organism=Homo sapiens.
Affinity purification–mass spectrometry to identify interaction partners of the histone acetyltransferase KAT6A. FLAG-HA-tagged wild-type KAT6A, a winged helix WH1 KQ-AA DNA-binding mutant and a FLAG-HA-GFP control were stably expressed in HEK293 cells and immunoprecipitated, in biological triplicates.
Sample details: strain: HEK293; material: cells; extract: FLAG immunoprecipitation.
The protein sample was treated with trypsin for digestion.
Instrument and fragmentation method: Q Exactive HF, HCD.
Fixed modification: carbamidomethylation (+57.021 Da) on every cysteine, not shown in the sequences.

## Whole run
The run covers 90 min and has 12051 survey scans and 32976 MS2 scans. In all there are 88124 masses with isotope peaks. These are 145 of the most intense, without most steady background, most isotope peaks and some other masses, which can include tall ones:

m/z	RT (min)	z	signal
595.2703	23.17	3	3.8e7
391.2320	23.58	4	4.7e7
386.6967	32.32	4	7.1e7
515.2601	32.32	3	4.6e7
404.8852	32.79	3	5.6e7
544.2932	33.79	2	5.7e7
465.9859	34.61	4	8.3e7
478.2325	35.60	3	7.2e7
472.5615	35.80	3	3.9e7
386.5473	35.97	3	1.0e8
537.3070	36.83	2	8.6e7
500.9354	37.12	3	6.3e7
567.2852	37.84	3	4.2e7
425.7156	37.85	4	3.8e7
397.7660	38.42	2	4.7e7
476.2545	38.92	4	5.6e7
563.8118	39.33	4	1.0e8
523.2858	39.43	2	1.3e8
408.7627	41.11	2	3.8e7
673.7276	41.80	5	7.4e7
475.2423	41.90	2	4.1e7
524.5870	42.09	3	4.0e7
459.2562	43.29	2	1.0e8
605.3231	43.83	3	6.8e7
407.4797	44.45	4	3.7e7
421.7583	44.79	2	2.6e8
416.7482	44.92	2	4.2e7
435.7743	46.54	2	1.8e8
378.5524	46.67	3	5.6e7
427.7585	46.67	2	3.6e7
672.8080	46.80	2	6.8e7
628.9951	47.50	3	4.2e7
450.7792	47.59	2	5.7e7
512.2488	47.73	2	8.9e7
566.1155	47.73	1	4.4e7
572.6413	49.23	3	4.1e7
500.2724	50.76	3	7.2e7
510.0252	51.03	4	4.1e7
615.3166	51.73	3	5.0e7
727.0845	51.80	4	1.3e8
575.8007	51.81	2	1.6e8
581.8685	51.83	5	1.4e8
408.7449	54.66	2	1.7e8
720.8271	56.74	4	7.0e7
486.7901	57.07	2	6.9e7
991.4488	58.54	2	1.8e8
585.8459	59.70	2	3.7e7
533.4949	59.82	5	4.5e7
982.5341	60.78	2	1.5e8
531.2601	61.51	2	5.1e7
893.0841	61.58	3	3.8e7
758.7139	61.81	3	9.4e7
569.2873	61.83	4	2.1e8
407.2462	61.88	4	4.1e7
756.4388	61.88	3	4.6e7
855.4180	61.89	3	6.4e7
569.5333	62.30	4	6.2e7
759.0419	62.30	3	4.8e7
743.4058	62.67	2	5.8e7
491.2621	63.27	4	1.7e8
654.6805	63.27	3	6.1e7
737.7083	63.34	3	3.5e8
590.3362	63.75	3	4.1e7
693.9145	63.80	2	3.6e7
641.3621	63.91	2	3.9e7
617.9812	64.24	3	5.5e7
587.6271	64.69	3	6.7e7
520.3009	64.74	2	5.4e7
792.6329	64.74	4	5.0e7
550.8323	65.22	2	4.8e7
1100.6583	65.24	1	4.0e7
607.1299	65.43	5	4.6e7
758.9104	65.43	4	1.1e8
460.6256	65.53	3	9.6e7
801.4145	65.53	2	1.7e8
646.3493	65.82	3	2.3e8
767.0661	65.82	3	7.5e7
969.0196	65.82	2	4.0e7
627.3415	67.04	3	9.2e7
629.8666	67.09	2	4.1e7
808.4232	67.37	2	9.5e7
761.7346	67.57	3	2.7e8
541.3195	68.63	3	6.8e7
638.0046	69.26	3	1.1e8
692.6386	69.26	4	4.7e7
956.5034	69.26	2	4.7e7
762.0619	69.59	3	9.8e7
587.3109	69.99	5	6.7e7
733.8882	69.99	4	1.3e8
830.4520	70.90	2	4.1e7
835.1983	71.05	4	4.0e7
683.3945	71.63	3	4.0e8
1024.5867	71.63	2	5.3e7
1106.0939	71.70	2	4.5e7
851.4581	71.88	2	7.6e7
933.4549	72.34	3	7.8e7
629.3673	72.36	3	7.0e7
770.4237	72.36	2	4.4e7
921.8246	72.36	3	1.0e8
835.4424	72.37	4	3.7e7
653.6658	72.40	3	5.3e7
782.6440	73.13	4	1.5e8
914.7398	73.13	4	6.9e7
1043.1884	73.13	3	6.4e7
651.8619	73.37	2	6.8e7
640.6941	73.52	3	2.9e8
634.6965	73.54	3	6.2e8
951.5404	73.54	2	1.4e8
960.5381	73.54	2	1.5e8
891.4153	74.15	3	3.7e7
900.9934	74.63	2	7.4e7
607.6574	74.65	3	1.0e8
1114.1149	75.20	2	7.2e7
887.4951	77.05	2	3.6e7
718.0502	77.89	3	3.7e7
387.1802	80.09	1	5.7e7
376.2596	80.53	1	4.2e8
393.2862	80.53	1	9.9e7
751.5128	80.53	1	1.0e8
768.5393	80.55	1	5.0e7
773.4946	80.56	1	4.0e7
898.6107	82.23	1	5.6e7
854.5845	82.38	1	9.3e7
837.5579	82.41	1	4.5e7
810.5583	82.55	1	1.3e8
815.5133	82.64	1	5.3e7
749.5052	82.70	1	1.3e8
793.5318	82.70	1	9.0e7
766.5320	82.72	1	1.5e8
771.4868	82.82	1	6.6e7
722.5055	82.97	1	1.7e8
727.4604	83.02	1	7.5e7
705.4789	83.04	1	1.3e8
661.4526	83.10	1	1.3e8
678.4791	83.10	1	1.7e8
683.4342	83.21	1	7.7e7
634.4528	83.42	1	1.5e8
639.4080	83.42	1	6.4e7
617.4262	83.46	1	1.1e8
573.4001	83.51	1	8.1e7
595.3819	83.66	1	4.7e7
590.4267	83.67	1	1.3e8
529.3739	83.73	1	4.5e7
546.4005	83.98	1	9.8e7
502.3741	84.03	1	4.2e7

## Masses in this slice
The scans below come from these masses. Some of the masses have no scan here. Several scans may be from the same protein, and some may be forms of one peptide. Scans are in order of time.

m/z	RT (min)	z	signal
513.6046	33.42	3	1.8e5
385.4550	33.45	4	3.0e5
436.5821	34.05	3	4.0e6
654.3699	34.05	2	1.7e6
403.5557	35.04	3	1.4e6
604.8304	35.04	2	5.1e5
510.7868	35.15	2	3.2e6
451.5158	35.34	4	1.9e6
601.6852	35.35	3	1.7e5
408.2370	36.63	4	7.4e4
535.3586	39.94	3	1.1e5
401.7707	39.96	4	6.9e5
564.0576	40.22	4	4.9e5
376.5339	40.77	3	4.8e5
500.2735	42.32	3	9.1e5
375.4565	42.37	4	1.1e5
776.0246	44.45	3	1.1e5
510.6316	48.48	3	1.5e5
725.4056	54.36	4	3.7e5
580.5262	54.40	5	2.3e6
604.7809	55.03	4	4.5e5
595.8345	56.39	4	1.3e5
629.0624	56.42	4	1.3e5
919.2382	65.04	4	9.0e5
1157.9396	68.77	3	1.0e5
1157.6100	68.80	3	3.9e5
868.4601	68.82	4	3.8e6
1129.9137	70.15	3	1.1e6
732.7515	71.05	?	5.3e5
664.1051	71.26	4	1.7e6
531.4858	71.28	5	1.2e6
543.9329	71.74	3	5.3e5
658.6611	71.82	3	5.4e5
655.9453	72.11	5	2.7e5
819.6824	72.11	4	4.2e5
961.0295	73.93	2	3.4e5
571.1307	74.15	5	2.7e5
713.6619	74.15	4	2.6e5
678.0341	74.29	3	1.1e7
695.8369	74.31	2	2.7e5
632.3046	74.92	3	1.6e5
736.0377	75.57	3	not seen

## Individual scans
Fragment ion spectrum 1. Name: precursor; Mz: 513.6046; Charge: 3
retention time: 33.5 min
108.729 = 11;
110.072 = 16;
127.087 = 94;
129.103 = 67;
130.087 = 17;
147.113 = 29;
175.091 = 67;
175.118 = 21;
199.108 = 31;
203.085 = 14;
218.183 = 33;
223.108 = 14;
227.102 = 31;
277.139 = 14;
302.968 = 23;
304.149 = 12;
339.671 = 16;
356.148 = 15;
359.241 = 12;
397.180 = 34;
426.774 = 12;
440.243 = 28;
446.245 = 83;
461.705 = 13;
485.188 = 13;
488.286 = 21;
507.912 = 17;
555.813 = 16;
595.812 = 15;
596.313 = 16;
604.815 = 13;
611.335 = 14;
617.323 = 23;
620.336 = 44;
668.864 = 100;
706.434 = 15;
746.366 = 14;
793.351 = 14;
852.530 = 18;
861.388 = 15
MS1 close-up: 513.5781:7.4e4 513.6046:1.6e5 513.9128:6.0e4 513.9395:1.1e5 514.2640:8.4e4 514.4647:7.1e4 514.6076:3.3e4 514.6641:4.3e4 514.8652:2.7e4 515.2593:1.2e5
Putative peptide: AMPEEEPVRGPAKK (fairly confident)
Assignments: 147.113 = y1, 852.530 = y8, 426.774 = y8²⁺, 555.813 = y10²⁺, 620.336 = y11²⁺, 668.864 = y12²⁺, 446.245 = y12³⁺, 203.085 = b2, 129.103 = y1-H2O, 130.087 = y1-NH3, 611.335 = y11-H2O²⁺, 175.091 = a2, 356.148 = PEE internal, 485.188 = PEEE internal
Likely interfering peptide: HRPSEADEEELAR, 3+, precursor 513.58. Ions: 175.118 = y1, 359.241 = y3, 488.286 = y4, 617.323 = y5, 746.366 = y6, 861.388 = y7

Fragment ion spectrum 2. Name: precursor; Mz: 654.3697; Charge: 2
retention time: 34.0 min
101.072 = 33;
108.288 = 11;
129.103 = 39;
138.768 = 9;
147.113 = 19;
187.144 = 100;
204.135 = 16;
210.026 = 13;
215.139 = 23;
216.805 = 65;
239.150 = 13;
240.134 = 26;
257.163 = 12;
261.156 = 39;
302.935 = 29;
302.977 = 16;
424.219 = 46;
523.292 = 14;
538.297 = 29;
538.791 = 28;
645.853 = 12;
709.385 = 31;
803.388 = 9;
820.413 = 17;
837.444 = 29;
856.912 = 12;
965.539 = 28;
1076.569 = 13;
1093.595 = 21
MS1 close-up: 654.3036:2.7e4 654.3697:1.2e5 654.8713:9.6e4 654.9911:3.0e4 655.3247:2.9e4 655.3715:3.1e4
Putative peptide: TLQKQSVVYGGK (confident)
Assignments: 147.113 = y1, 204.135 = y2, 261.156 = y3, 424.219 = y4, 523.292 = y5, 709.385 = y7, 837.444 = y8, 965.539 = y9, 1093.595 = y10, 215.139 = b2, 129.103 = y1-H2O, 820.413 = y8-NH3, 1076.569 = y10-NH3, 538.297 = y10-H2O²⁺, 538.791 = y10-NH3²⁺, 187.144 = a2, 645.853 = precursor-NH3²⁺, 101.072 = Q immonium

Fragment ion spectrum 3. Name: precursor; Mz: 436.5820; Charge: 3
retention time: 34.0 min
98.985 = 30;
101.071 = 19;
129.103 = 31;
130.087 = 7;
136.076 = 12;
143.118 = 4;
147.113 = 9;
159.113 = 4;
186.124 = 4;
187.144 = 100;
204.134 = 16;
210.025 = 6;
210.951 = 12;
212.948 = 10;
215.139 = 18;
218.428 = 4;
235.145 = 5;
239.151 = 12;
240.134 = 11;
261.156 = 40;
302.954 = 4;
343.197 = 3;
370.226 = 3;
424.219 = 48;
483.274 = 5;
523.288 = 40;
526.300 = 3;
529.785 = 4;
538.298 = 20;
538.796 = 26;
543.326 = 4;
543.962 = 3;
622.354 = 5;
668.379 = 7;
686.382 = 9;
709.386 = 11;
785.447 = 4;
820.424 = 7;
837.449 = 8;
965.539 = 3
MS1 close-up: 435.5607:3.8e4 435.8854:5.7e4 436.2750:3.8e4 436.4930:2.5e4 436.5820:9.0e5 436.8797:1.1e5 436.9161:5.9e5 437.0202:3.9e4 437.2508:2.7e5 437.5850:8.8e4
The same neutral mass as scan 2, in a different charge state and at about the same time. Shared peaks include that scan's y1, y2, y3, y4, y5, y7, y8 and y9.
Putative peptide: TLQKQSVVYGGK (confident)
Assignments: 147.113 = y1, 204.134 = y2, 261.156 = y3, 424.219 = y4, 523.288 = y5, 622.354 = y6, 709.386 = y7, 837.449 = y8, 965.539 = y9, 483.274 = y9²⁺, 215.139 = b2, 343.197 = b3, 686.382 = b6, 785.447 = b7, 129.103 = y1-H2O, 130.087 = y1-NH3, 186.124 = y2-H2O, 820.424 = y8-NH3, 538.298 = y10-H2O²⁺, 538.796 = y10-NH3²⁺, 668.379 = b6-H2O, 187.144 = a2, 101.071 = Q immonium, 136.076 = Y immonium

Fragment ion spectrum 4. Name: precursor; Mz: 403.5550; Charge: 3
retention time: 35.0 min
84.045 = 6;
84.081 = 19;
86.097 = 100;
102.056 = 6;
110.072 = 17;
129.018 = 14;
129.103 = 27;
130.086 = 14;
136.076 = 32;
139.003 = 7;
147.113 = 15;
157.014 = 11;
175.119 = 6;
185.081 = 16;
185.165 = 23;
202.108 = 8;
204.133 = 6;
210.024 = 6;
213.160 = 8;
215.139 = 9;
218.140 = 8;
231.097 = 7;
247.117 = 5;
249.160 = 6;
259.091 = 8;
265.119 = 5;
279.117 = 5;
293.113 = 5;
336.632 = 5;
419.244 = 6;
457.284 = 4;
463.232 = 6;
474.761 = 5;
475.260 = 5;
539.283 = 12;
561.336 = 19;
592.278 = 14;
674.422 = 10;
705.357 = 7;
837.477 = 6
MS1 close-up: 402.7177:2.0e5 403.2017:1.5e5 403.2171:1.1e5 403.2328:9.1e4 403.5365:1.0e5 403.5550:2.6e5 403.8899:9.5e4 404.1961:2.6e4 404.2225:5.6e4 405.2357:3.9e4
Putative peptide: IEEYISKQAK (fairly confident)
Assignments: 147.113 = y1, 561.336 = y5, 674.422 = y6, 837.477 = y7, 419.244 = y7²⁺, 129.103 = y1-H2O, 130.086 = y1-NH3, 457.284 = y4-NH3, 474.761 = y8-H2O²⁺, 475.260 = y8-NH3²⁺, 539.283 = y9-H2O²⁺, 215.139 = a2, 231.097 = EE-CO internal, 259.091 = EE internal, 265.119 = EY-CO internal, 293.113 = EY internal, 84.045 = E-H2O immonium, 84.081 = K-NH3 immonium, 86.097 = L/I immonium, 102.056 = E immonium, 136.076 = Y immonium

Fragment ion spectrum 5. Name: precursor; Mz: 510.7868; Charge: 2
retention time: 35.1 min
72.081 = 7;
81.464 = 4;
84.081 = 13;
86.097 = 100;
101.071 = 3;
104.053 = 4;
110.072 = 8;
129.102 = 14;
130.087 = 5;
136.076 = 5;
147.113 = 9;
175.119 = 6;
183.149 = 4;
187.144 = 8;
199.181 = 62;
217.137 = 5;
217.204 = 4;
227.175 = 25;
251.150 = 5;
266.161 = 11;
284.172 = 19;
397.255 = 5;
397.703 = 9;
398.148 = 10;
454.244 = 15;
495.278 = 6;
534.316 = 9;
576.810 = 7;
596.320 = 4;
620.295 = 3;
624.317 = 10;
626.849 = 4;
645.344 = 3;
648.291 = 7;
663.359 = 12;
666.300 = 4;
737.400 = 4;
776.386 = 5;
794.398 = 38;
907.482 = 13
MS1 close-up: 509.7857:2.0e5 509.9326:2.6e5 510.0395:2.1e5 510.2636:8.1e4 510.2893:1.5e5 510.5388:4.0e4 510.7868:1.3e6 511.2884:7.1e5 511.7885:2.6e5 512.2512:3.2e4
Putative peptide: ILMEHIHK (confident)
Assignments: 147.113 = y1, 284.172 = y2, 397.255 = y3, 534.316 = y4, 663.359 = y5, 794.398 = y6, 397.703 = y6²⁺, 907.482 = y7, 454.244 = y7²⁺, 227.175 = b2, 624.317 = b5, 737.400 = b6, 129.102 = y1-H2O, 130.087 = y1-NH3, 266.161 = y2-H2O, 645.344 = y5-H2O, 776.386 = y6-H2O, 199.181 = a2, 596.320 = a5, 251.150 = HI internal, 398.148 = MEH internal, 84.081 = K-NH3 immonium, 86.097 = L/I immonium, 104.053 = M immonium, 110.072 = H immonium

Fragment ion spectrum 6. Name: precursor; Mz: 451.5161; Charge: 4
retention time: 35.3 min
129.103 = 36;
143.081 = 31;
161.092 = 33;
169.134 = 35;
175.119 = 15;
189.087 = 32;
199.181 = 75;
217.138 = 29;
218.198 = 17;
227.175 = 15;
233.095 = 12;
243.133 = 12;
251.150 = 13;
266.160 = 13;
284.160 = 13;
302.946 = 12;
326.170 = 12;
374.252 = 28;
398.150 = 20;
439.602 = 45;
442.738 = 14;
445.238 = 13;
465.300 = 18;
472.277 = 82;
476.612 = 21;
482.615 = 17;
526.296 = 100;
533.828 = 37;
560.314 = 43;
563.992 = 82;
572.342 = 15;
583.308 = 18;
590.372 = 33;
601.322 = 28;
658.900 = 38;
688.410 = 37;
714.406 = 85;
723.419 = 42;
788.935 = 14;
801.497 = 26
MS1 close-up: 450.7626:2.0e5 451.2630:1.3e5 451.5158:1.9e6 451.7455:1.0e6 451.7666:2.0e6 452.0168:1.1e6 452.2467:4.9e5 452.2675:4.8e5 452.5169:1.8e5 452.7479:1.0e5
Putative peptide: ILMEHIHKLKADKAR (confident)
Assignments: 175.119 = y1, 374.252 = y3, 560.314 = y5, 688.410 = y6, 801.497 = y7, 465.300 = y8²⁺, 533.828 = y9²⁺, 590.372 = y10²⁺, 658.900 = y11²⁺, 439.602 = y11³⁺, 723.419 = y12²⁺, 482.615 = y12³⁺, 788.935 = y13²⁺, 526.296 = y13³⁺, 563.992 = y14³⁺, 227.175 = b2, 714.406 = y12-H2O²⁺, 199.181 = a2, 251.150 = HI internal, 266.160 = HK internal, 398.150 = MEH internal

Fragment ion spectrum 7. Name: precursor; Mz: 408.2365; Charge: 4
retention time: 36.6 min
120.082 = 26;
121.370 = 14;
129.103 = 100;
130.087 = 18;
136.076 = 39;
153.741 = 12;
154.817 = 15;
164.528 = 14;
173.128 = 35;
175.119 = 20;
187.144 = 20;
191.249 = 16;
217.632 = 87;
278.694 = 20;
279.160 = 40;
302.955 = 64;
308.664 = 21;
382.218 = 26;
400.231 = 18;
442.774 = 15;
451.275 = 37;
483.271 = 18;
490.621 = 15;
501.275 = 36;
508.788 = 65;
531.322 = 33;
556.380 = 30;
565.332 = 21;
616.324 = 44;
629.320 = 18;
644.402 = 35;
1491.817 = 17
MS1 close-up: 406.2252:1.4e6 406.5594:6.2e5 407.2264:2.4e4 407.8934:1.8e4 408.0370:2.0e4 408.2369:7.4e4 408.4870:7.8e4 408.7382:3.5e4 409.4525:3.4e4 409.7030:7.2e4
Putative peptide: RAATTLDEKIEKVR (confident)
Assignments: 175.119 = y1, 531.322 = y4, 644.402 = y5, 451.275 = y7²⁺, 508.788 = y8²⁺, 565.332 = y9²⁺, 400.231 = b4, 501.275 = b5, 382.218 = b4-H2O, 483.271 = b5-H2O

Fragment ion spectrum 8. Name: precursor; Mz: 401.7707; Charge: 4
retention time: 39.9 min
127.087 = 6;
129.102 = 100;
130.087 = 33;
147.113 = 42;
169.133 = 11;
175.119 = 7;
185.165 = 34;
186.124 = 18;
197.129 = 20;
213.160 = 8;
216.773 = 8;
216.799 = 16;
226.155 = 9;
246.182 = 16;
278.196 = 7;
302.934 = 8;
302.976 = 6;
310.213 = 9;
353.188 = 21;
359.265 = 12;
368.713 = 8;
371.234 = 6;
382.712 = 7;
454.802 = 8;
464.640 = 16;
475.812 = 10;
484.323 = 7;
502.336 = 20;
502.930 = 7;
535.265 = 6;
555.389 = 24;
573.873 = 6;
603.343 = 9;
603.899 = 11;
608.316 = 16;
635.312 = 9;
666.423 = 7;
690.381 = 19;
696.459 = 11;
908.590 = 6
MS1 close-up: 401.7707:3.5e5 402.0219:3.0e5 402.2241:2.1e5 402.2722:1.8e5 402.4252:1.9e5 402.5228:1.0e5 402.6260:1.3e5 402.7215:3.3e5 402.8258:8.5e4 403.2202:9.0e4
Putative peptide: VLGKGKLPKQPVIVK (confident)
Assignments: 147.113 = y1, 246.182 = y2, 359.265 = y3, 555.389 = y5, 278.196 = y5²⁺, 908.590 = y8, 454.802 = y8²⁺, 603.899 = y11²⁺, 696.459 = y13²⁺, 464.640 = y13³⁺, 502.336 = y14³⁺, 213.160 = b2, 573.873 = b11²⁺, 129.102 = y1-H2O, 130.087 = y1-NH3, 666.423 = y6-NH3, 185.165 = a2, 169.133 = PV-CO internal, 186.124 = GK internal, 197.129 = PV internal, 226.155 = PK internal, 310.213 = PVI internal

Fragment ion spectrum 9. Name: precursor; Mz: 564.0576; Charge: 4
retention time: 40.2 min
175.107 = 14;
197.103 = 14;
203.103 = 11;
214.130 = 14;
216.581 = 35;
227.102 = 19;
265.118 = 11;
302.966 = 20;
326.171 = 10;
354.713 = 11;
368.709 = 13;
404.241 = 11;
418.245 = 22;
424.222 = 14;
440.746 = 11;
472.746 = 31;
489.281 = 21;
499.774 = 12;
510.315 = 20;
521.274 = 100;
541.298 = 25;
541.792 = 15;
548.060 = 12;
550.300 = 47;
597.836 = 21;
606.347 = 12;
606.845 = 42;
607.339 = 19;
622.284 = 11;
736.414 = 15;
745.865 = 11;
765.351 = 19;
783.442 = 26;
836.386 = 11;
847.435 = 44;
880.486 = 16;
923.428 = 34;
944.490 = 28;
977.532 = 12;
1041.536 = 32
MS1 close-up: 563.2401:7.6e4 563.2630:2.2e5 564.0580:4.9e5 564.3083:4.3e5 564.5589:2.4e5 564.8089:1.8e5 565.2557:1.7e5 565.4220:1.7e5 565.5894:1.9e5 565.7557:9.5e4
Putative peptide: GRPKAPQ[Deamidated]VYTIPPPKEQM[Oxidation]AK (fairly confident)
Assignments: 622.284 = y5, 847.435 = y7, 424.222 = y7²⁺, 944.490 = y8, 472.746 = y8²⁺, 1041.536 = y9, 521.274 = y9²⁺, 214.130 = b2, 510.315 = b5, 736.414 = b7, 368.709 = b7²⁺, 418.245 = b8²⁺, 499.774 = b9²⁺, 550.300 = b10²⁺, 606.845 = b11²⁺, 783.442 = y7-CH4SO, 880.486 = y8-CH4SO, 440.746 = y8-CH4SO²⁺, 197.103 = b2-NH3, 541.298 = b10-H2O²⁺, 541.792 = b10-NH3²⁺, 597.836 = b11-H2O²⁺, 548.060 = precursor-CH4SO⁴⁺, 227.102 = PQ[Deamidated] internal, 265.118 = YT internal, 326.171 = PQ[Deamidated]V internal

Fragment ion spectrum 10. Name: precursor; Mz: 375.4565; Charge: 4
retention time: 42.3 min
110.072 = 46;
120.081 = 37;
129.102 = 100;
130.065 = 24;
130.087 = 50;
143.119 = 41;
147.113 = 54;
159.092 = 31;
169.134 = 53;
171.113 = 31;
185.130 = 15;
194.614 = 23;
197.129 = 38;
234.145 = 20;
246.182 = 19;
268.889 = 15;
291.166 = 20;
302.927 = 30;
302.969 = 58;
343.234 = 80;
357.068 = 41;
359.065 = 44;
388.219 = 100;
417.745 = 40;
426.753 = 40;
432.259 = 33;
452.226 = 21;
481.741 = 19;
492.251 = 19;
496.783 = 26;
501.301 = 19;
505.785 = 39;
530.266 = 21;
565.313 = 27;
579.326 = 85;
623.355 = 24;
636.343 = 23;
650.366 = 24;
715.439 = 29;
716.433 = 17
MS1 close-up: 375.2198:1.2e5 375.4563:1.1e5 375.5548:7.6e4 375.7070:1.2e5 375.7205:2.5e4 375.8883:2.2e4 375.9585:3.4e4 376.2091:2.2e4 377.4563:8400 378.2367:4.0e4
Putative peptide: KFDKWQEPPPVK (fairly confident)
Assignments: 147.113 = y1, 246.182 = y2, 343.234 = y3, 481.741 = b7²⁺, 530.266 = b8²⁺, 129.102 = y1-H2O, 130.087 = y1-NH3, 120.081 = F immonium, 159.092 = W immonium

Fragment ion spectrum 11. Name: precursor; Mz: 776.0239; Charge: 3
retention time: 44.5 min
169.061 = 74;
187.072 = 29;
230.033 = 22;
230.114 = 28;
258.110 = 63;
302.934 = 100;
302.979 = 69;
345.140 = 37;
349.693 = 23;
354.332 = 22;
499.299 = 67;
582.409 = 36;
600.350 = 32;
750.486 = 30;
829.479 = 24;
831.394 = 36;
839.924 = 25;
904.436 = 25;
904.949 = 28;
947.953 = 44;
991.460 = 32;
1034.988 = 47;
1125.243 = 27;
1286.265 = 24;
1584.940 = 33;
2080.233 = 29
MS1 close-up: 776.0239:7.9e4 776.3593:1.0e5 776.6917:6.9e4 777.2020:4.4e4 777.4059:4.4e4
Putative peptide: [Acetyl]-SGASSSEQNNNSYETKTPNLR (fairly confident)
Assignments: 499.299 = y4, 600.350 = y5, 839.924 = y14²⁺, 904.436 = y15²⁺, 947.953 = y16²⁺, 991.460 = y17²⁺, 1034.988 = y18²⁺, 187.072 = b2, 258.110 = b3, 345.140 = b4, 831.394 = y14-NH3²⁺, 169.061 = b2-H2O, 230.114 = a3

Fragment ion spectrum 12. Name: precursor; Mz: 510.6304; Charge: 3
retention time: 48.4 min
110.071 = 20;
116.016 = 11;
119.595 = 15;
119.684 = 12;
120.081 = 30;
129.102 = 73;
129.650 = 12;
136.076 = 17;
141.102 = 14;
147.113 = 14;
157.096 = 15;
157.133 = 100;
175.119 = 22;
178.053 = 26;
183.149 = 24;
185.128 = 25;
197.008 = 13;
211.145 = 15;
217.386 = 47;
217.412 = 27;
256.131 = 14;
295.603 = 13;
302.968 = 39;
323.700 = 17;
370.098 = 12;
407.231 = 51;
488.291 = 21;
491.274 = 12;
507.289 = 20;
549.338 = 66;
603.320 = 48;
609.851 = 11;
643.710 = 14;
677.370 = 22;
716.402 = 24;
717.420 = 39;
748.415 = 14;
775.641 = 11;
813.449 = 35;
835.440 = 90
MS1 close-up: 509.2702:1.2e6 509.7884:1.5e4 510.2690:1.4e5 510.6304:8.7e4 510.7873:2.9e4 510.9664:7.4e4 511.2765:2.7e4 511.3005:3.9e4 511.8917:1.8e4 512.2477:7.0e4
Putative peptide: [Gln->pyro-Glu]-QVKPLPAPLDGQRK (confident)
Assignments: 147.113 = y1, 488.291 = y4, 603.320 = y5, 716.402 = y6, 813.449 = y7, 407.231 = y7²⁺, 491.274 = y9²⁺, 549.338 = b5, 323.700 = b6²⁺, 717.420 = b7, 129.102 = y1-H2O

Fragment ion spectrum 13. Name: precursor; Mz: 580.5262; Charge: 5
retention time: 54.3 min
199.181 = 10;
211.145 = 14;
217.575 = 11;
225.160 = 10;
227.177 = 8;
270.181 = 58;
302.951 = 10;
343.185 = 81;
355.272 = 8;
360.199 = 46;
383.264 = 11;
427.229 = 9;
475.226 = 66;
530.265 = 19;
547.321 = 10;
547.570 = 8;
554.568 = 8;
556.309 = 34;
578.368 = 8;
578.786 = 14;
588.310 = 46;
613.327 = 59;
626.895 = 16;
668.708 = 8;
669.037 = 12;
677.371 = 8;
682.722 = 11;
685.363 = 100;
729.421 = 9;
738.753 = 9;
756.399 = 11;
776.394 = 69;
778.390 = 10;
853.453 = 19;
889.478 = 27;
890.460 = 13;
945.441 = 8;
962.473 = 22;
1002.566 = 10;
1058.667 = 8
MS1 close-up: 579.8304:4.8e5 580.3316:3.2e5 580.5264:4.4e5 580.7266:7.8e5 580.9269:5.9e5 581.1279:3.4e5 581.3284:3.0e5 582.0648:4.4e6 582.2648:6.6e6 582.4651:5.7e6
Putative peptide: KFDKWQEPPPVKQVKPLPAPLDGQR (fairly confident)
Assignments: 360.199 = y3, 475.226 = y4, 588.310 = y5, 685.363 = y6, 343.185 = y6²⁺, 756.399 = y7, 853.453 = y8, 427.229 = y8²⁺, 962.473 = b7, 530.265 = b8²⁺, 682.722 = b17³⁺, 738.753 = b19³⁺, 945.441 = b7-NH3, 211.145 = PL internal

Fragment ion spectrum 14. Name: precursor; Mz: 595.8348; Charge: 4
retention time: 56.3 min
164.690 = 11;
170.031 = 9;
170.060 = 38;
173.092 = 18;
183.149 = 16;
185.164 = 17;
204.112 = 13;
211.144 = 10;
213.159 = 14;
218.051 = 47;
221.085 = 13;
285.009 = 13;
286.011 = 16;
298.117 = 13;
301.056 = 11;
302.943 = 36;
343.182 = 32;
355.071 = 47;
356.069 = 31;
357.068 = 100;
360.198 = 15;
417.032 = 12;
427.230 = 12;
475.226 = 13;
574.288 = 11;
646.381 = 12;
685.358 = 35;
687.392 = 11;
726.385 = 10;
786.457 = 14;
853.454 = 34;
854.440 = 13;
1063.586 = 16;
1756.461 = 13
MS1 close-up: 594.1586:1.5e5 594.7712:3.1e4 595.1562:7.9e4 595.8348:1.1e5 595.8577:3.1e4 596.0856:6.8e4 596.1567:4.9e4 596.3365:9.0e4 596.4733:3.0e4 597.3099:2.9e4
Compared with scan 13, this peptide measures about 518.28 Da lighter. Shared peaks include scan 13's y3, y4, y6, y6²⁺, y8 and y8²⁺.
Putative peptide: WQEPPPVKQVKPLPAPLDGQR (fairly confident)
Assignments: 360.198 = y3, 475.226 = y4, 685.358 = y6, 343.182 = y6²⁺, 853.454 = y8, 427.230 = y8²⁺, 1063.586 = y10, 646.381 = y18³⁺, 298.117 = b2-NH3

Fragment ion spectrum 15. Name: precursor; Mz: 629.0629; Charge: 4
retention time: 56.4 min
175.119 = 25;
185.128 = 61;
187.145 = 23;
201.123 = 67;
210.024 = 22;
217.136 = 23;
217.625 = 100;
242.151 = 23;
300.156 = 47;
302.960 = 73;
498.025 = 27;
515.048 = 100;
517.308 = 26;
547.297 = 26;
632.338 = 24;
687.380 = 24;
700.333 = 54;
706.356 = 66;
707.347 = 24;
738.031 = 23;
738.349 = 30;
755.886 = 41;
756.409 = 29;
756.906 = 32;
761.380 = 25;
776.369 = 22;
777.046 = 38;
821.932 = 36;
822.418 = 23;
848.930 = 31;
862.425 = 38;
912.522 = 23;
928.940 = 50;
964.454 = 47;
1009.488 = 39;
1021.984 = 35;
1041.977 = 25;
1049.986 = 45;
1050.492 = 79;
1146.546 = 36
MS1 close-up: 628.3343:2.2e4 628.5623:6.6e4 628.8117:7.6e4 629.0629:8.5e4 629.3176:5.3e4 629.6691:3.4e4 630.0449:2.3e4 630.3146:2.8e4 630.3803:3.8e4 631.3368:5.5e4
Putative peptide: IADLGNACWVHKHFTEDIQTR at M+2 (confident)
Assignments: 175.119 = y1, 517.308 = y4, 632.338 = y5, 761.380 = y6, 862.425 = y7, 1009.488 = y8, 1146.546 = y9, 706.356 = y11²⁺, 755.886 = y12²⁺, 848.930 = y13²⁺, 928.940 = y14²⁺, 964.454 = y15²⁺, 1049.986 = y17²⁺, 700.333 = y17³⁺, 738.031 = y18³⁺, 776.369 = y19³⁺, 185.128 = b2, 300.156 = b3, 242.151 = IQ internal, 1050.492 = y17²⁺ 13C

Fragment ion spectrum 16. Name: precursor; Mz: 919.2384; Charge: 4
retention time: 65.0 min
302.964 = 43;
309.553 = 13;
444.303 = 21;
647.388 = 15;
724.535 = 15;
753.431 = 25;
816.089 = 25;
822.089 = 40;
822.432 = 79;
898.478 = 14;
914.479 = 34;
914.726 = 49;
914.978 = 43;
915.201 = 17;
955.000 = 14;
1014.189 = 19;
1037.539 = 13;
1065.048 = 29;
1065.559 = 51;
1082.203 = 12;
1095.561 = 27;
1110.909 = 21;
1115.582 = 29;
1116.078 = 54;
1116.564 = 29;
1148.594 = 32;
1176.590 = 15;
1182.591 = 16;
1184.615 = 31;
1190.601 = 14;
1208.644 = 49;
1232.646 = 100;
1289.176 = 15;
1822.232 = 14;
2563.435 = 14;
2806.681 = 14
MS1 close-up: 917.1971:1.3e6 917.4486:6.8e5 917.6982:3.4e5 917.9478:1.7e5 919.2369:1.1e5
Putative peptide: KTLSGFSSTSVLPHTGYIYHSDIVQSLPPDLRR at M+2 (fairly confident)
Assignments: 444.303 = y3, 753.431 = y6, 647.388 = y11²⁺, 898.478 = y15²⁺, 955.000 = y16²⁺, 1065.048 = y18²⁺, 1115.582 = y19²⁺, 1232.646 = y21²⁺, 822.089 = y21³⁺, 1289.176 = y22²⁺, 1095.561 = b11, 1208.644 = b12, 914.479 = precursor-NH3⁴⁺, 914.726 = precursor-NH3⁴⁺ 13C, 914.978 = precursor-NH3⁴⁺ 13C2, 1065.559 = y18²⁺ 13C, 1116.078 = y19²⁺ 13C

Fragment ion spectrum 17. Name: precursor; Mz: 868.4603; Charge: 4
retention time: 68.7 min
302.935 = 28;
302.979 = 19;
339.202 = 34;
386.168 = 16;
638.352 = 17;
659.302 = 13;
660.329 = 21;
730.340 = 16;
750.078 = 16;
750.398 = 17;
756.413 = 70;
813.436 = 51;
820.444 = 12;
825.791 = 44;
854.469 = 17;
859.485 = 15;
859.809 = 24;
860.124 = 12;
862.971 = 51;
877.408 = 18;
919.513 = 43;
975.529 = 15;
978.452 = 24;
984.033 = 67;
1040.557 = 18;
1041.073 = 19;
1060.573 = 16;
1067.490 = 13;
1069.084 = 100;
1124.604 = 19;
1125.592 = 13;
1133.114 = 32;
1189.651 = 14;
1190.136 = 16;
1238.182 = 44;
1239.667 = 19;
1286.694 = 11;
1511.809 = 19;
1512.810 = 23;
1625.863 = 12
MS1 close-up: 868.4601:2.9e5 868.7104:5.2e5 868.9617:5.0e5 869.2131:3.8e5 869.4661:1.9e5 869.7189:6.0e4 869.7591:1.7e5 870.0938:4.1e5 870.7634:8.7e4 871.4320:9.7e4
Putative peptide: SSGTASSVAFTPLQGLEIVNPQAAEKKVAEANQK (fairly confident)
Assignments: 660.329 = y6, 339.202 = y9³⁺, 1286.694 = y12, 1511.809 = y14, 756.413 = y14²⁺, 1625.863 = y15, 813.436 = y15²⁺, 862.971 = y16²⁺, 919.513 = y17²⁺, 984.033 = y18²⁺, 1069.084 = y20²⁺, 1133.114 = y21²⁺, 1189.651 = y22²⁺, 1238.182 = y23²⁺, 825.791 = y23³⁺, 859.485 = y24³⁺, 854.469 = y16-NH3²⁺, 975.529 = y18-NH3²⁺, 1060.573 = y20-NH3²⁺, 1124.604 = y21-NH3²⁺, 386.168 = b5-H2O, 659.302 = b8-H2O, 730.340 = b9-H2O, 877.408 = b10-H2O, 978.452 = b11-H2O, 638.352 = PLQGLE internal, 1512.810 = y14 13C

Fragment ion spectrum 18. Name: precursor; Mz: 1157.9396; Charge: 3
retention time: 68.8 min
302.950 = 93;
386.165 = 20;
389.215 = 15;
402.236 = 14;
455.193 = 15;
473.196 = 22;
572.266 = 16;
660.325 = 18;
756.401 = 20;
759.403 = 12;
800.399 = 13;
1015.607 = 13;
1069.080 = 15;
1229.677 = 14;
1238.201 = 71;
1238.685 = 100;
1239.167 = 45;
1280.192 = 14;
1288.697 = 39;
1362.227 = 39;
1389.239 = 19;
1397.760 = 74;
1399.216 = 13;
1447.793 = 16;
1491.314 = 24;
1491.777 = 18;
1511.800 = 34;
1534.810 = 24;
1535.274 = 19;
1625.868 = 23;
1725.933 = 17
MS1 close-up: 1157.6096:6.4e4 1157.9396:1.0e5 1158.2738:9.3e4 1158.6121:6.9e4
Putative peptide: SSGTASSVAFTPLQGLEIVNPQAAEKKVAEANQK at M+1 (tentative)
Assignments: 389.215 = y3, 660.325 = y6, 759.403 = y7, 1015.607 = y9, 1511.800 = y14, 756.401 = y14²⁺, 1625.868 = y15, 1069.080 = y20²⁺, 1238.201 = y23²⁺, 1288.697 = y24²⁺, 1362.227 = y25²⁺, 1397.760 = y26²⁺, 572.266 = y5-NH3, 1229.677 = y23-NH3²⁺, 1280.192 = y24-NH3²⁺, 1389.239 = y26-NH3²⁺, 386.165 = b5-H2O, 473.196 = b6-H2O

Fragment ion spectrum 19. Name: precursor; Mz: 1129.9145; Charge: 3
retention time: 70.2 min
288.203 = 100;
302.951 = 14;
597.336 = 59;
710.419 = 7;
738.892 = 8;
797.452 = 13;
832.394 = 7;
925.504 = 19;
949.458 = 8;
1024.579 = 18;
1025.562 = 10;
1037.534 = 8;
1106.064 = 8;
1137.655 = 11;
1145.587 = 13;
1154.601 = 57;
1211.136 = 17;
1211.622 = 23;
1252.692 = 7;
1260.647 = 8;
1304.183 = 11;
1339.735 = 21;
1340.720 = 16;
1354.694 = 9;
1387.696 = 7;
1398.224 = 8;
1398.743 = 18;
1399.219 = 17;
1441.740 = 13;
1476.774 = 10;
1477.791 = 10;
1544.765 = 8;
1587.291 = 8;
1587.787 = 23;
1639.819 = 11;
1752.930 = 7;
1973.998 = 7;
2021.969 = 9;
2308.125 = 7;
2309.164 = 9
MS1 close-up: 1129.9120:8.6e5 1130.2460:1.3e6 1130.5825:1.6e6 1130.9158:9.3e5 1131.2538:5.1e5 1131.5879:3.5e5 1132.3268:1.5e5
Putative peptide: TLSGFSSTSVLPHTGYIYHSDIVQSLPPDLR (confident)
Assignments: 288.203 = y2, 597.336 = y5, 710.419 = y6, 797.452 = y7, 925.504 = y8, 1024.579 = y9, 1137.655 = y10, 1252.692 = y11, 1339.735 = y12, 1476.774 = y13, 738.892 = y13²⁺, 1752.930 = y15, 1037.534 = y18²⁺, 1106.064 = y19²⁺, 1154.601 = y20²⁺, 1211.136 = y21²⁺, 1304.183 = y23²⁺, 1354.694 = y24²⁺, 1398.224 = y25²⁺, 1441.740 = y26²⁺, 1587.291 = y29²⁺, 1145.587 = y20-H2O²⁺, 949.458 = b10-H2O, 1387.696 = b26-NH3²⁺, 1587.787 = y29²⁺ 13C

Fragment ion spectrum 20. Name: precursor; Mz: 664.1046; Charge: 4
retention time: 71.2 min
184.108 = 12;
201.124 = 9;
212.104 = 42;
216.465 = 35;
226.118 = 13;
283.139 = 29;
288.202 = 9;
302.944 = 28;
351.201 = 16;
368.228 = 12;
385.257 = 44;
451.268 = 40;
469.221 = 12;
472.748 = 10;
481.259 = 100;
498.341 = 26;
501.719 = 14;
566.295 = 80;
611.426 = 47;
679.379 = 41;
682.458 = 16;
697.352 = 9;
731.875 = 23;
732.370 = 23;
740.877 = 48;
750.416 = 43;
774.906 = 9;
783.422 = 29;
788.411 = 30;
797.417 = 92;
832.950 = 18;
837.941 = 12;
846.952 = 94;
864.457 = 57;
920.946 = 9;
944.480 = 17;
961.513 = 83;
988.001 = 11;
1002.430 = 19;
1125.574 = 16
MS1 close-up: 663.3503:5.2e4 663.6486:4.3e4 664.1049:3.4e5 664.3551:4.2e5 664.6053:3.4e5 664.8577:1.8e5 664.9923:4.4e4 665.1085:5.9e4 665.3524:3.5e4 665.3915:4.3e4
Putative peptide: DKYSKRFPELESLVPNALDYIR (fairly confident)
Assignments: 288.202 = y2, 451.268 = y3, 566.295 = y4, 679.379 = y5, 750.416 = y6, 864.457 = y7, 961.513 = y8, 481.259 = y8²⁺, 740.877 = b12²⁺, 797.417 = b13²⁺, 846.952 = b14²⁺, 944.480 = y8-NH3, 472.748 = y8-NH3²⁺, 226.118 = b2-H2O, 731.875 = b12-H2O²⁺, 788.411 = b13-H2O²⁺, 837.941 = b14-H2O²⁺, 184.108 = PN-CO internal, 201.124 = SL internal, 212.104 = PN internal, 283.139 = PNA internal, 732.370 = b12-H2O²⁺ 13C

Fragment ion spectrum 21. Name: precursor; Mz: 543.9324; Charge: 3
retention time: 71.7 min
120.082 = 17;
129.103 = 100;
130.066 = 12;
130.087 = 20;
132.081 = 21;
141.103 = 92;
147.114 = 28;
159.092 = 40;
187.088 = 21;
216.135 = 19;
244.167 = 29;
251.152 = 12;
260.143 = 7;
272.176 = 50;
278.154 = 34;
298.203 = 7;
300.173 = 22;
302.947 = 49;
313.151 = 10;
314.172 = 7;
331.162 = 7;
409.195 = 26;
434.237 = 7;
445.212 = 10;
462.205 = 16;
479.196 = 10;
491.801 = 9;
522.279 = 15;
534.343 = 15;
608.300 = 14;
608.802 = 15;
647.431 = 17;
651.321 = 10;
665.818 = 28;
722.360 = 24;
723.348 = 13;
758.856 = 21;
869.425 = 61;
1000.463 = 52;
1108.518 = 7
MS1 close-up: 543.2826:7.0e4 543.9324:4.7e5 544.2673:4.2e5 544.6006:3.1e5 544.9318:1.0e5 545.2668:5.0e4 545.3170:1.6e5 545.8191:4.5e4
Putative peptide: LWDSKMFAEIMMK (confident)
Assignments: 147.114 = y1, 278.154 = y2, 409.195 = y3, 522.279 = y4, 651.321 = y5, 722.360 = y6, 869.425 = y7, 1000.463 = y8, 608.300 = y10²⁺, 665.818 = y11²⁺, 758.856 = y12²⁺, 300.173 = b2, 1108.518 = b9, 129.103 = y1-H2O, 130.087 = y1-NH3, 260.143 = y2-H2O, 272.176 = a2, 216.135 = SK internal, 313.151 = DSK-H2O internal, 314.172 = AEI internal, 331.162 = DSK internal, 445.212 = AEIM internal, 462.205 = DSKM internal, 479.196 = MFAE internal, 120.082 = F immonium, 159.092 = W immonium, 608.802 = y10²⁺ 13C

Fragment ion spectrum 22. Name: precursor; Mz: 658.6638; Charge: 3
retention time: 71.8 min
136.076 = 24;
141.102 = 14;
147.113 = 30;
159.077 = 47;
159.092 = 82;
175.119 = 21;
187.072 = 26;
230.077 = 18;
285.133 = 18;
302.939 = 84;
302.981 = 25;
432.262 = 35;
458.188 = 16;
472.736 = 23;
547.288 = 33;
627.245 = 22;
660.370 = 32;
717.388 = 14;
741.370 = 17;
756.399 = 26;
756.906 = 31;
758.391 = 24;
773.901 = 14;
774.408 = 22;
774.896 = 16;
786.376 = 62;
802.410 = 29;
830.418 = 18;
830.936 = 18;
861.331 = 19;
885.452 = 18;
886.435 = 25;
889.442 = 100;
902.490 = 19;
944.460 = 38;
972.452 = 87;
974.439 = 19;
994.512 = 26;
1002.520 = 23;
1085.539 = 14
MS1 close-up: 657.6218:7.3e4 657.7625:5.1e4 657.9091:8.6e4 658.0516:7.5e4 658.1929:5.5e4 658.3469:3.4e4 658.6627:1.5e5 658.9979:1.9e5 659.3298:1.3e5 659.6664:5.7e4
Putative peptide: DAQIRDSWLDNIDWVK (confident)
Assignments: 147.113 = y1, 432.262 = y3, 547.288 = y4, 660.370 = y5, 774.408 = y6, 889.442 = y7, 1002.520 = y8, 187.072 = b2, 786.376 = b7, 972.452 = b8, 1085.539 = b9, 756.399 = y6-H2O, 885.452 = y14-H2O²⁺, 159.077 = a2, 944.460 = a8, 230.077 = DN internal, 458.188 = DNID internal, 159.092 = W immonium

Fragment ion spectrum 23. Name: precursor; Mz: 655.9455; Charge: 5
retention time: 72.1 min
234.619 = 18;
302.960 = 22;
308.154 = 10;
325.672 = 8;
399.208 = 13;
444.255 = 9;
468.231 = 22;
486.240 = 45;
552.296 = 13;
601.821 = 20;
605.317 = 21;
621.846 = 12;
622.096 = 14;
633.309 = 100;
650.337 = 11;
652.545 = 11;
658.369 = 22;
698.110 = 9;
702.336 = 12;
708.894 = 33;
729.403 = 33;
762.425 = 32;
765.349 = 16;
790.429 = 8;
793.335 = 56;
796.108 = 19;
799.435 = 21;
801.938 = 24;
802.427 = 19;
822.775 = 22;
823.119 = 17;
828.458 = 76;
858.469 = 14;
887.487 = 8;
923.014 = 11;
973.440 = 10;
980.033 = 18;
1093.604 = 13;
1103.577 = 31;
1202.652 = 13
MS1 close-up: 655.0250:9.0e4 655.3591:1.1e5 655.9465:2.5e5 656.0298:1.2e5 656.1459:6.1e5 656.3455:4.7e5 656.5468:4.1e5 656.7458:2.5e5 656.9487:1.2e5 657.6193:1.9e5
Putative peptide: RNQSFCPTVNLDKLWTLVSEQTRVNAAK (confident)
Assignments: 444.255 = y8²⁺, 1103.577 = y10, 552.296 = y10²⁺, 1202.652 = y11, 601.821 = y11²⁺, 658.369 = y12²⁺, 708.894 = y13²⁺, 801.938 = y14²⁺, 858.469 = y15²⁺, 980.033 = y17²⁺, 1093.604 = y19²⁺, 729.403 = y19³⁺, 762.425 = y20³⁺, 796.108 = y21³⁺, 828.458 = y22³⁺, 399.208 = b3, 486.240 = b4, 633.309 = b5, 793.335 = b6, 468.231 = b4-H2O, 234.619 = b4-H2O²⁺, 308.154 = b5-H2O²⁺, 973.440 = b8-H2O, 605.317 = a5, 765.349 = a6, 652.545 = precursor-NH3⁵⁺

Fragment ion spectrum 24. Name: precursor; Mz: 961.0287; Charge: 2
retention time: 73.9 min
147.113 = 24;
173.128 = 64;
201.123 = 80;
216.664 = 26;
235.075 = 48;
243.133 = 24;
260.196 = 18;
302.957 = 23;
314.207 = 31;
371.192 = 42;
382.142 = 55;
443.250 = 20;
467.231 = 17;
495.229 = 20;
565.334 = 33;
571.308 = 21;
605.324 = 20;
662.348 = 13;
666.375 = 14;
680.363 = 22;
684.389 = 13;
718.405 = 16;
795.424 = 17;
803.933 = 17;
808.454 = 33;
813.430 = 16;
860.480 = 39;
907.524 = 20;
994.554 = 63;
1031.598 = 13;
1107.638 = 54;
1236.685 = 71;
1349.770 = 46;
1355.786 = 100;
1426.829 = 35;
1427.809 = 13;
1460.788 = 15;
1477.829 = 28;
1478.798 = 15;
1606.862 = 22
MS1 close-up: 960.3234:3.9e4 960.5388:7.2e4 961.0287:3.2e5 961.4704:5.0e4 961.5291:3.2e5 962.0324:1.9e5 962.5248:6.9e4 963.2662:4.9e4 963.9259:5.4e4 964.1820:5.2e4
Putative peptide: M[Oxidation]SFIAPNLSIIIGASTAAK (fairly confident)
Assignments: 147.113 = y1, 605.324 = y7, 718.405 = y8, 1031.598 = y11, 1355.786 = y14, 1426.829 = y15, 235.075 = b2, 382.142 = b3, 495.229 = b4, 201.123 = y2-NH3, 467.231 = a4, 314.207 = LSI internal

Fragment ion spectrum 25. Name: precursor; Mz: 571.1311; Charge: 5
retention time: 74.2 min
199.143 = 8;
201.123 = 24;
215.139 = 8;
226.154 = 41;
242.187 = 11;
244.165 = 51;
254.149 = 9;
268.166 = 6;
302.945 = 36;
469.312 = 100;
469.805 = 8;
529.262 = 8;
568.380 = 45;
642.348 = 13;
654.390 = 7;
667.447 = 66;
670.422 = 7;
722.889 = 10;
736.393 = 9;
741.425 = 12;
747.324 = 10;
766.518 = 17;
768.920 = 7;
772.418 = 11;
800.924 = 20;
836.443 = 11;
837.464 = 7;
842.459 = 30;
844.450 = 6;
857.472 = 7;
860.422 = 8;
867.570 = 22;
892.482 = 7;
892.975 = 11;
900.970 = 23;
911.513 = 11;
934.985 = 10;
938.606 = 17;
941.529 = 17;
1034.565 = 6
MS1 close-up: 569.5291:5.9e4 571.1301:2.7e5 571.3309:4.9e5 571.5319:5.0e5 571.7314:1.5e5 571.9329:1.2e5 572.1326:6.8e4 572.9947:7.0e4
Putative peptide: SILKLDGDVLM[Oxidation]KDVQEIATVVVPKPK (confident)
Assignments: 244.165 = y2, 469.312 = y4, 568.380 = y5, 667.447 = y6, 766.518 = y7, 867.570 = y8, 938.606 = y9, 469.805 = y9²⁺, 201.123 = b2, 842.459 = b8, 941.529 = b9, 722.889 = b13²⁺, 772.418 = b14²⁺, 836.443 = b15²⁺, 900.970 = b16²⁺, 226.154 = y2-H2O, 1034.565 = b19-H2O²⁺, 199.143 = VV internal, 242.187 = LK internal

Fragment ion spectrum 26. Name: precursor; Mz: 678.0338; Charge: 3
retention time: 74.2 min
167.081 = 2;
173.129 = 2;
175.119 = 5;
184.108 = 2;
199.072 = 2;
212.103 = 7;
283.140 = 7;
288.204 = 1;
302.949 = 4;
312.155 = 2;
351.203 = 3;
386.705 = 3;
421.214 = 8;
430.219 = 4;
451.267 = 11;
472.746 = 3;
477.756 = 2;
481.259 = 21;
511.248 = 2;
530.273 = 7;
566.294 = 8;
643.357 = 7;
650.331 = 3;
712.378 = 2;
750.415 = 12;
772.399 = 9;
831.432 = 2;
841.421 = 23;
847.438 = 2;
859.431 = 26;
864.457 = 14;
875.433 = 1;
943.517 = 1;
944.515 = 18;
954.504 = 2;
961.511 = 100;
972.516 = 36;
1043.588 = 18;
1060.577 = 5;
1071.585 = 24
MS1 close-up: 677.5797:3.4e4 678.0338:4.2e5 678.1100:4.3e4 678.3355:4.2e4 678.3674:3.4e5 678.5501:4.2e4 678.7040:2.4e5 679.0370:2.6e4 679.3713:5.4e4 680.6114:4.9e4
Relative to scan 20, the neutral mass is about 621.31 Da lighter. Recurring here: scan 20's y2, y3, y4, y6, y7, y8 and y8²⁺. Moved by the same mass, divided by the ion's charge: that scan's b12²⁺ to 430.219 (b7²⁺ here).
Putative peptide: RFPELESLVPNALDYIR (confident)
Assignments: 175.119 = y1, 288.204 = y2, 451.267 = y3, 566.294 = y4, 750.415 = y6, 864.457 = y7, 961.511 = y8, 481.259 = y8²⁺, 1060.577 = y9, 530.273 = b4, 643.357 = b5, 772.399 = b6, 386.705 = b6²⁺, 859.431 = b7, 430.219 = b7²⁺, 972.516 = b8, 1071.585 = b9, 847.438 = y7-NH3, 472.746 = y8-NH3²⁺, 841.421 = b7-H2O, 421.214 = b7-H2O²⁺, 954.504 = b8-H2O, 477.756 = b8-H2O²⁺, 831.432 = a7, 944.515 = a8, 1043.588 = a9, 184.108 = PN-CO internal, 212.103 = PN internal, 283.140 = PNA internal, 511.248 = PNALD internal

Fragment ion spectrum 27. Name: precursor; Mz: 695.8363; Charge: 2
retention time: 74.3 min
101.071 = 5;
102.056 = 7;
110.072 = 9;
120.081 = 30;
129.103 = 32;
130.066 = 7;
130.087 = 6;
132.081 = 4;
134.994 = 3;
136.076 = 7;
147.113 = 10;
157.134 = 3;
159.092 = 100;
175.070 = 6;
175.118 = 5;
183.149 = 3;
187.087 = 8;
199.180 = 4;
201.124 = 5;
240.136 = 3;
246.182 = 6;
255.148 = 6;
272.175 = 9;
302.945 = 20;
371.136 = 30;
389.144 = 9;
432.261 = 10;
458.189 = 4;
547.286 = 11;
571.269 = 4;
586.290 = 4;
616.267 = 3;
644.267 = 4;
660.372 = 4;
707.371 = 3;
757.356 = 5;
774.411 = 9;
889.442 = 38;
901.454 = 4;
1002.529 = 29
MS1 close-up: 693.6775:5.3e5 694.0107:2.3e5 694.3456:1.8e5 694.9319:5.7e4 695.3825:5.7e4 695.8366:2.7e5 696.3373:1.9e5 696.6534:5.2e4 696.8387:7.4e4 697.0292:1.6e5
Against scan 22, this peptide measures about 583.31 Da lighter. Shared peaks include scan 22's y1, y3, y4, y5, y6, y7 and y8. Shifted by that mass: that scan's b8 to 389.144 (b3 here).
Putative peptide: DSWLDNIDWVK (confident)
Assignments: 147.113 = y1, 246.182 = y2, 432.261 = y3, 547.286 = y4, 660.372 = y5, 774.411 = y6, 889.442 = y7, 1002.529 = y8, 389.144 = b3, 129.103 = y1-H2O, 130.087 = y1-NH3, 586.290 = y9-NH3²⁺, 371.136 = b3-H2O, 175.070 = a2, 458.189 = DNID internal, 159.092 = W immonium

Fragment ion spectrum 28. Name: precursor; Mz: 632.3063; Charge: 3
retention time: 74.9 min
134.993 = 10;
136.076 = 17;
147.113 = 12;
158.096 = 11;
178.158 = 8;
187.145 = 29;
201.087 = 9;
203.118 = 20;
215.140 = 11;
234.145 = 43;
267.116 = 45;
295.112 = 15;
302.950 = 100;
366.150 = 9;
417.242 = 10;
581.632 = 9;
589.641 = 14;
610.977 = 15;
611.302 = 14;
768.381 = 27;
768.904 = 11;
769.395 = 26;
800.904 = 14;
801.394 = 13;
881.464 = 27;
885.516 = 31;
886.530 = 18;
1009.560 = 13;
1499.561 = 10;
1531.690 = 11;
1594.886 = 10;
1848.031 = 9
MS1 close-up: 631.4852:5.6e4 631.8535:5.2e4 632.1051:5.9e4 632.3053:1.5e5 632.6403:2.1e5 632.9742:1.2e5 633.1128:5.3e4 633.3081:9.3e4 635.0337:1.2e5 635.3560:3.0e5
Putative peptide: M[Oxidation]FAEIM[Oxidation]MKIEEYISK (tentative) / M[Oxidation]FAEIMM[Oxidation]KIEEYISK (tentative)
Assignments, assuming the first: 147.113 = y1, 234.145 = y2, 768.381 = y6, 881.464 = y7, 1009.560 = y8, 800.904 = y13²⁺, 295.112 = b2, 366.150 = b3, 768.904 = y13-CH4SO²⁺, 267.116 = a2, 610.977 = precursor-CH4SO³⁺, 136.076 = Y immonium

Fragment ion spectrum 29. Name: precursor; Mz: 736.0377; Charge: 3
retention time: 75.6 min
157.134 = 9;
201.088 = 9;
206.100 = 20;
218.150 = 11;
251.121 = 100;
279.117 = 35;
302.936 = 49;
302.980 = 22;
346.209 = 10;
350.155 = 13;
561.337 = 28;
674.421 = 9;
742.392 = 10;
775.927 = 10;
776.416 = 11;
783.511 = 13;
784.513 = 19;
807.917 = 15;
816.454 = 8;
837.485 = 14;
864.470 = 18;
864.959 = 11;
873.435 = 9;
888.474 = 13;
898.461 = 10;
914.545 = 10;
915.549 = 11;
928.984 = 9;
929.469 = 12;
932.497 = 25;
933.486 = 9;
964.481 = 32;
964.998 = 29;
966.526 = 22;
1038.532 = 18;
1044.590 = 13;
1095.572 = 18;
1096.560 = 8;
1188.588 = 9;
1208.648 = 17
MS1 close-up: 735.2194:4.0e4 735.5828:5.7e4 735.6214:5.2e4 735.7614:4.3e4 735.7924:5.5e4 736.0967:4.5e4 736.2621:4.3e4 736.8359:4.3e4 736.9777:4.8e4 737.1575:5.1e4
Compared with scan 4, the neutral mass is about 997.45 Da heavier. Shared peaks include scan 4's y5, y6 and y7.
Putative peptide: MFAEIMM[Oxidation]KIEEYISKQAK (leaning) / MFAEIM[Oxidation]MKIEEYISKQAK (doubtful)
Assignments, assuming the first: 218.150 = y2, 346.209 = y3, 561.337 = y5, 674.421 = y6, 837.485 = y7, 966.526 = y8, 1095.572 = y9, 1208.648 = y10, 742.392 = y12²⁺, 807.917 = y13²⁺, 928.984 = y15²⁺, 279.117 = b2, 350.155 = b3, 251.121 = a2, 201.088 = AE internal

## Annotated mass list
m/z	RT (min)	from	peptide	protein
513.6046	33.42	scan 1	AMPEEEPVRGPAKK	DDX27
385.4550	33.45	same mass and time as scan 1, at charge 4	AMPEEEPVRGPAKK	DDX27
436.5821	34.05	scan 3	TLQKQSVVYGGK	PRPF31
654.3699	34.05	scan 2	TLQKQSVVYGGK	PRPF31
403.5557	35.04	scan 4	IEEYISKQAK	PRPF31
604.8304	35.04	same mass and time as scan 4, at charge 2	IEEYISKQAK	PRPF31
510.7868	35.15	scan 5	ILMEHIHK	RPL19
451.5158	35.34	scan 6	ILMEHIHKLKADKAR	RPL19
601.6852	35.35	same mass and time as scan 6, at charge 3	ILMEHIHKLKADKAR	RPL19
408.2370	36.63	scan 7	RAATTLDEKIEKVR	DDX27
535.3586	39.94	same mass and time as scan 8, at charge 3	VLGKGKLPKQPVIVK	RPL27A
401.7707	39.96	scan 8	VLGKGKLPKQPVIVK	RPL27A
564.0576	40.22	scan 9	GRPKAPQ[Deamidated]VYTIPPPKEQM[Oxidation]AK	-
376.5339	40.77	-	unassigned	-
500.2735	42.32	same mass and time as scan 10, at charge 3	KFDKWQEPPPVK	PRPF31
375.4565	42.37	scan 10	KFDKWQEPPPVK	PRPF31
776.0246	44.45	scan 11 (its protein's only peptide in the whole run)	[Acetyl]-SGASSSEQNNNSYETKTPNLR	PFKFB2 (rests on one peptide)
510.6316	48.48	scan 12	[Gln->pyro-Glu]-QVKPLPAPLDGQRK	PRPF31
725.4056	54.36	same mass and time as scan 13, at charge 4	KFDKWQEPPPVKQVKPLPAPLDGQR	PRPF31
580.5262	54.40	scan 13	KFDKWQEPPPVKQVKPLPAPLDGQR	PRPF31
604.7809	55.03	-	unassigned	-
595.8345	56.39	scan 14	WQEPPPVKQVKPLPAPLDGQR	PRPF31
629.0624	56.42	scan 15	IADLGNACWVHKHFTEDIQTR at M+2	SRPK1 (or a close relative)
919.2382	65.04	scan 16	KTLSGFSSTSVLPHTGYIYHSDIVQSLPPDLRR at M+2	PRPF31
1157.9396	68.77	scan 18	SSGTASSVAFTPLQGLEIVNPQAAEKKVAEANQK at M+1 (uncertain)	PRPF31, if the peptide is right
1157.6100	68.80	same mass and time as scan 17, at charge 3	SSGTASSVAFTPLQGLEIVNPQAAEKKVAEANQK	PRPF31
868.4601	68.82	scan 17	SSGTASSVAFTPLQGLEIVNPQAAEKKVAEANQK	PRPF31
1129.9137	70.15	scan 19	TLSGFSSTSVLPHTGYIYHSDIVQSLPPDLR	PRPF31
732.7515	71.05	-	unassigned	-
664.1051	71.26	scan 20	DKYSKRFPELESLVPNALDYIR	PRPF31
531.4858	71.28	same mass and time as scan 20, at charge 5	DKYSKRFPELESLVPNALDYIR	PRPF31
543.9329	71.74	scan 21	LWDSKMFAEIMMK	PRPF31
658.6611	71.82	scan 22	DAQIRDSWLDNIDWVK	CD2BP2
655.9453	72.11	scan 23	RNQSFCPTVNLDKLWTLVSEQTRVNAAK	RPL27A
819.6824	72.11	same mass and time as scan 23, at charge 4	RNQSFCPTVNLDKLWTLVSEQTRVNAAK	RPL27A
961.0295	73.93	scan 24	M[Oxidation]SFIAPNLSIIIGASTAAK	PRPF31
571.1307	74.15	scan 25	SILKLDGDVLM[Oxidation]KDVQEIATVVVPKPK	LLPH
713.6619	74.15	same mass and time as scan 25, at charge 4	SILKLDGDVLM[Oxidation]KDVQEIATVVVPKPK	LLPH
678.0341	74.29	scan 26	RFPELESLVPNALDYIR	PRPF31
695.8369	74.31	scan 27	DSWLDNIDWVK	CD2BP2
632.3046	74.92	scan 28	M[Oxidation]FAEIM[Oxidation]MKIEEYISK (site uncertain)	PRPF31
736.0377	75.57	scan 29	MFAEIMM[Oxidation]KIEEYISKQAK (site uncertain)	PRPF31

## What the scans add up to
- Scans 1 and 7: 2 peptides of Probable ATP-dependent RNA helicase DDX27 (DDX27, Q96GQ7). These scans cover residues 81-94 and 695-708 of its 765 residues.
- Scans 2, 3, 4, 10, 12, 13, 14, 16, 17, 19, 20, 21, 24, 26, 28 and 29: 15 peptides of U4/U6 small nuclear ribonucleoprotein Prp31 (PRPF31, Q8WWY3). These scans cover residues 54-76, 116-137, 212-230, 257-289, 327-352, 427-438 and 445-478 of its 499 residues. Scan 18 may belong here too.
- Scans 5 and 6: 2 peptides of Large ribosomal subunit protein eL19 (RPL19, P84098). These scans cover residues 137-151 of its 196 residues.
- Scans 8 and 23: 2 peptides of Large ribosomal subunit protein uL15 (RPL27A, P46776). These scans cover residues 65-92 and 111-125 of its 148 residues.
- Scans 22 and 27: 2 peptides of CD2 antigen cytoplasmic tail-binding protein 2 (CD2BP2, O95400). These scans cover residues 112-127 of its 341 residues.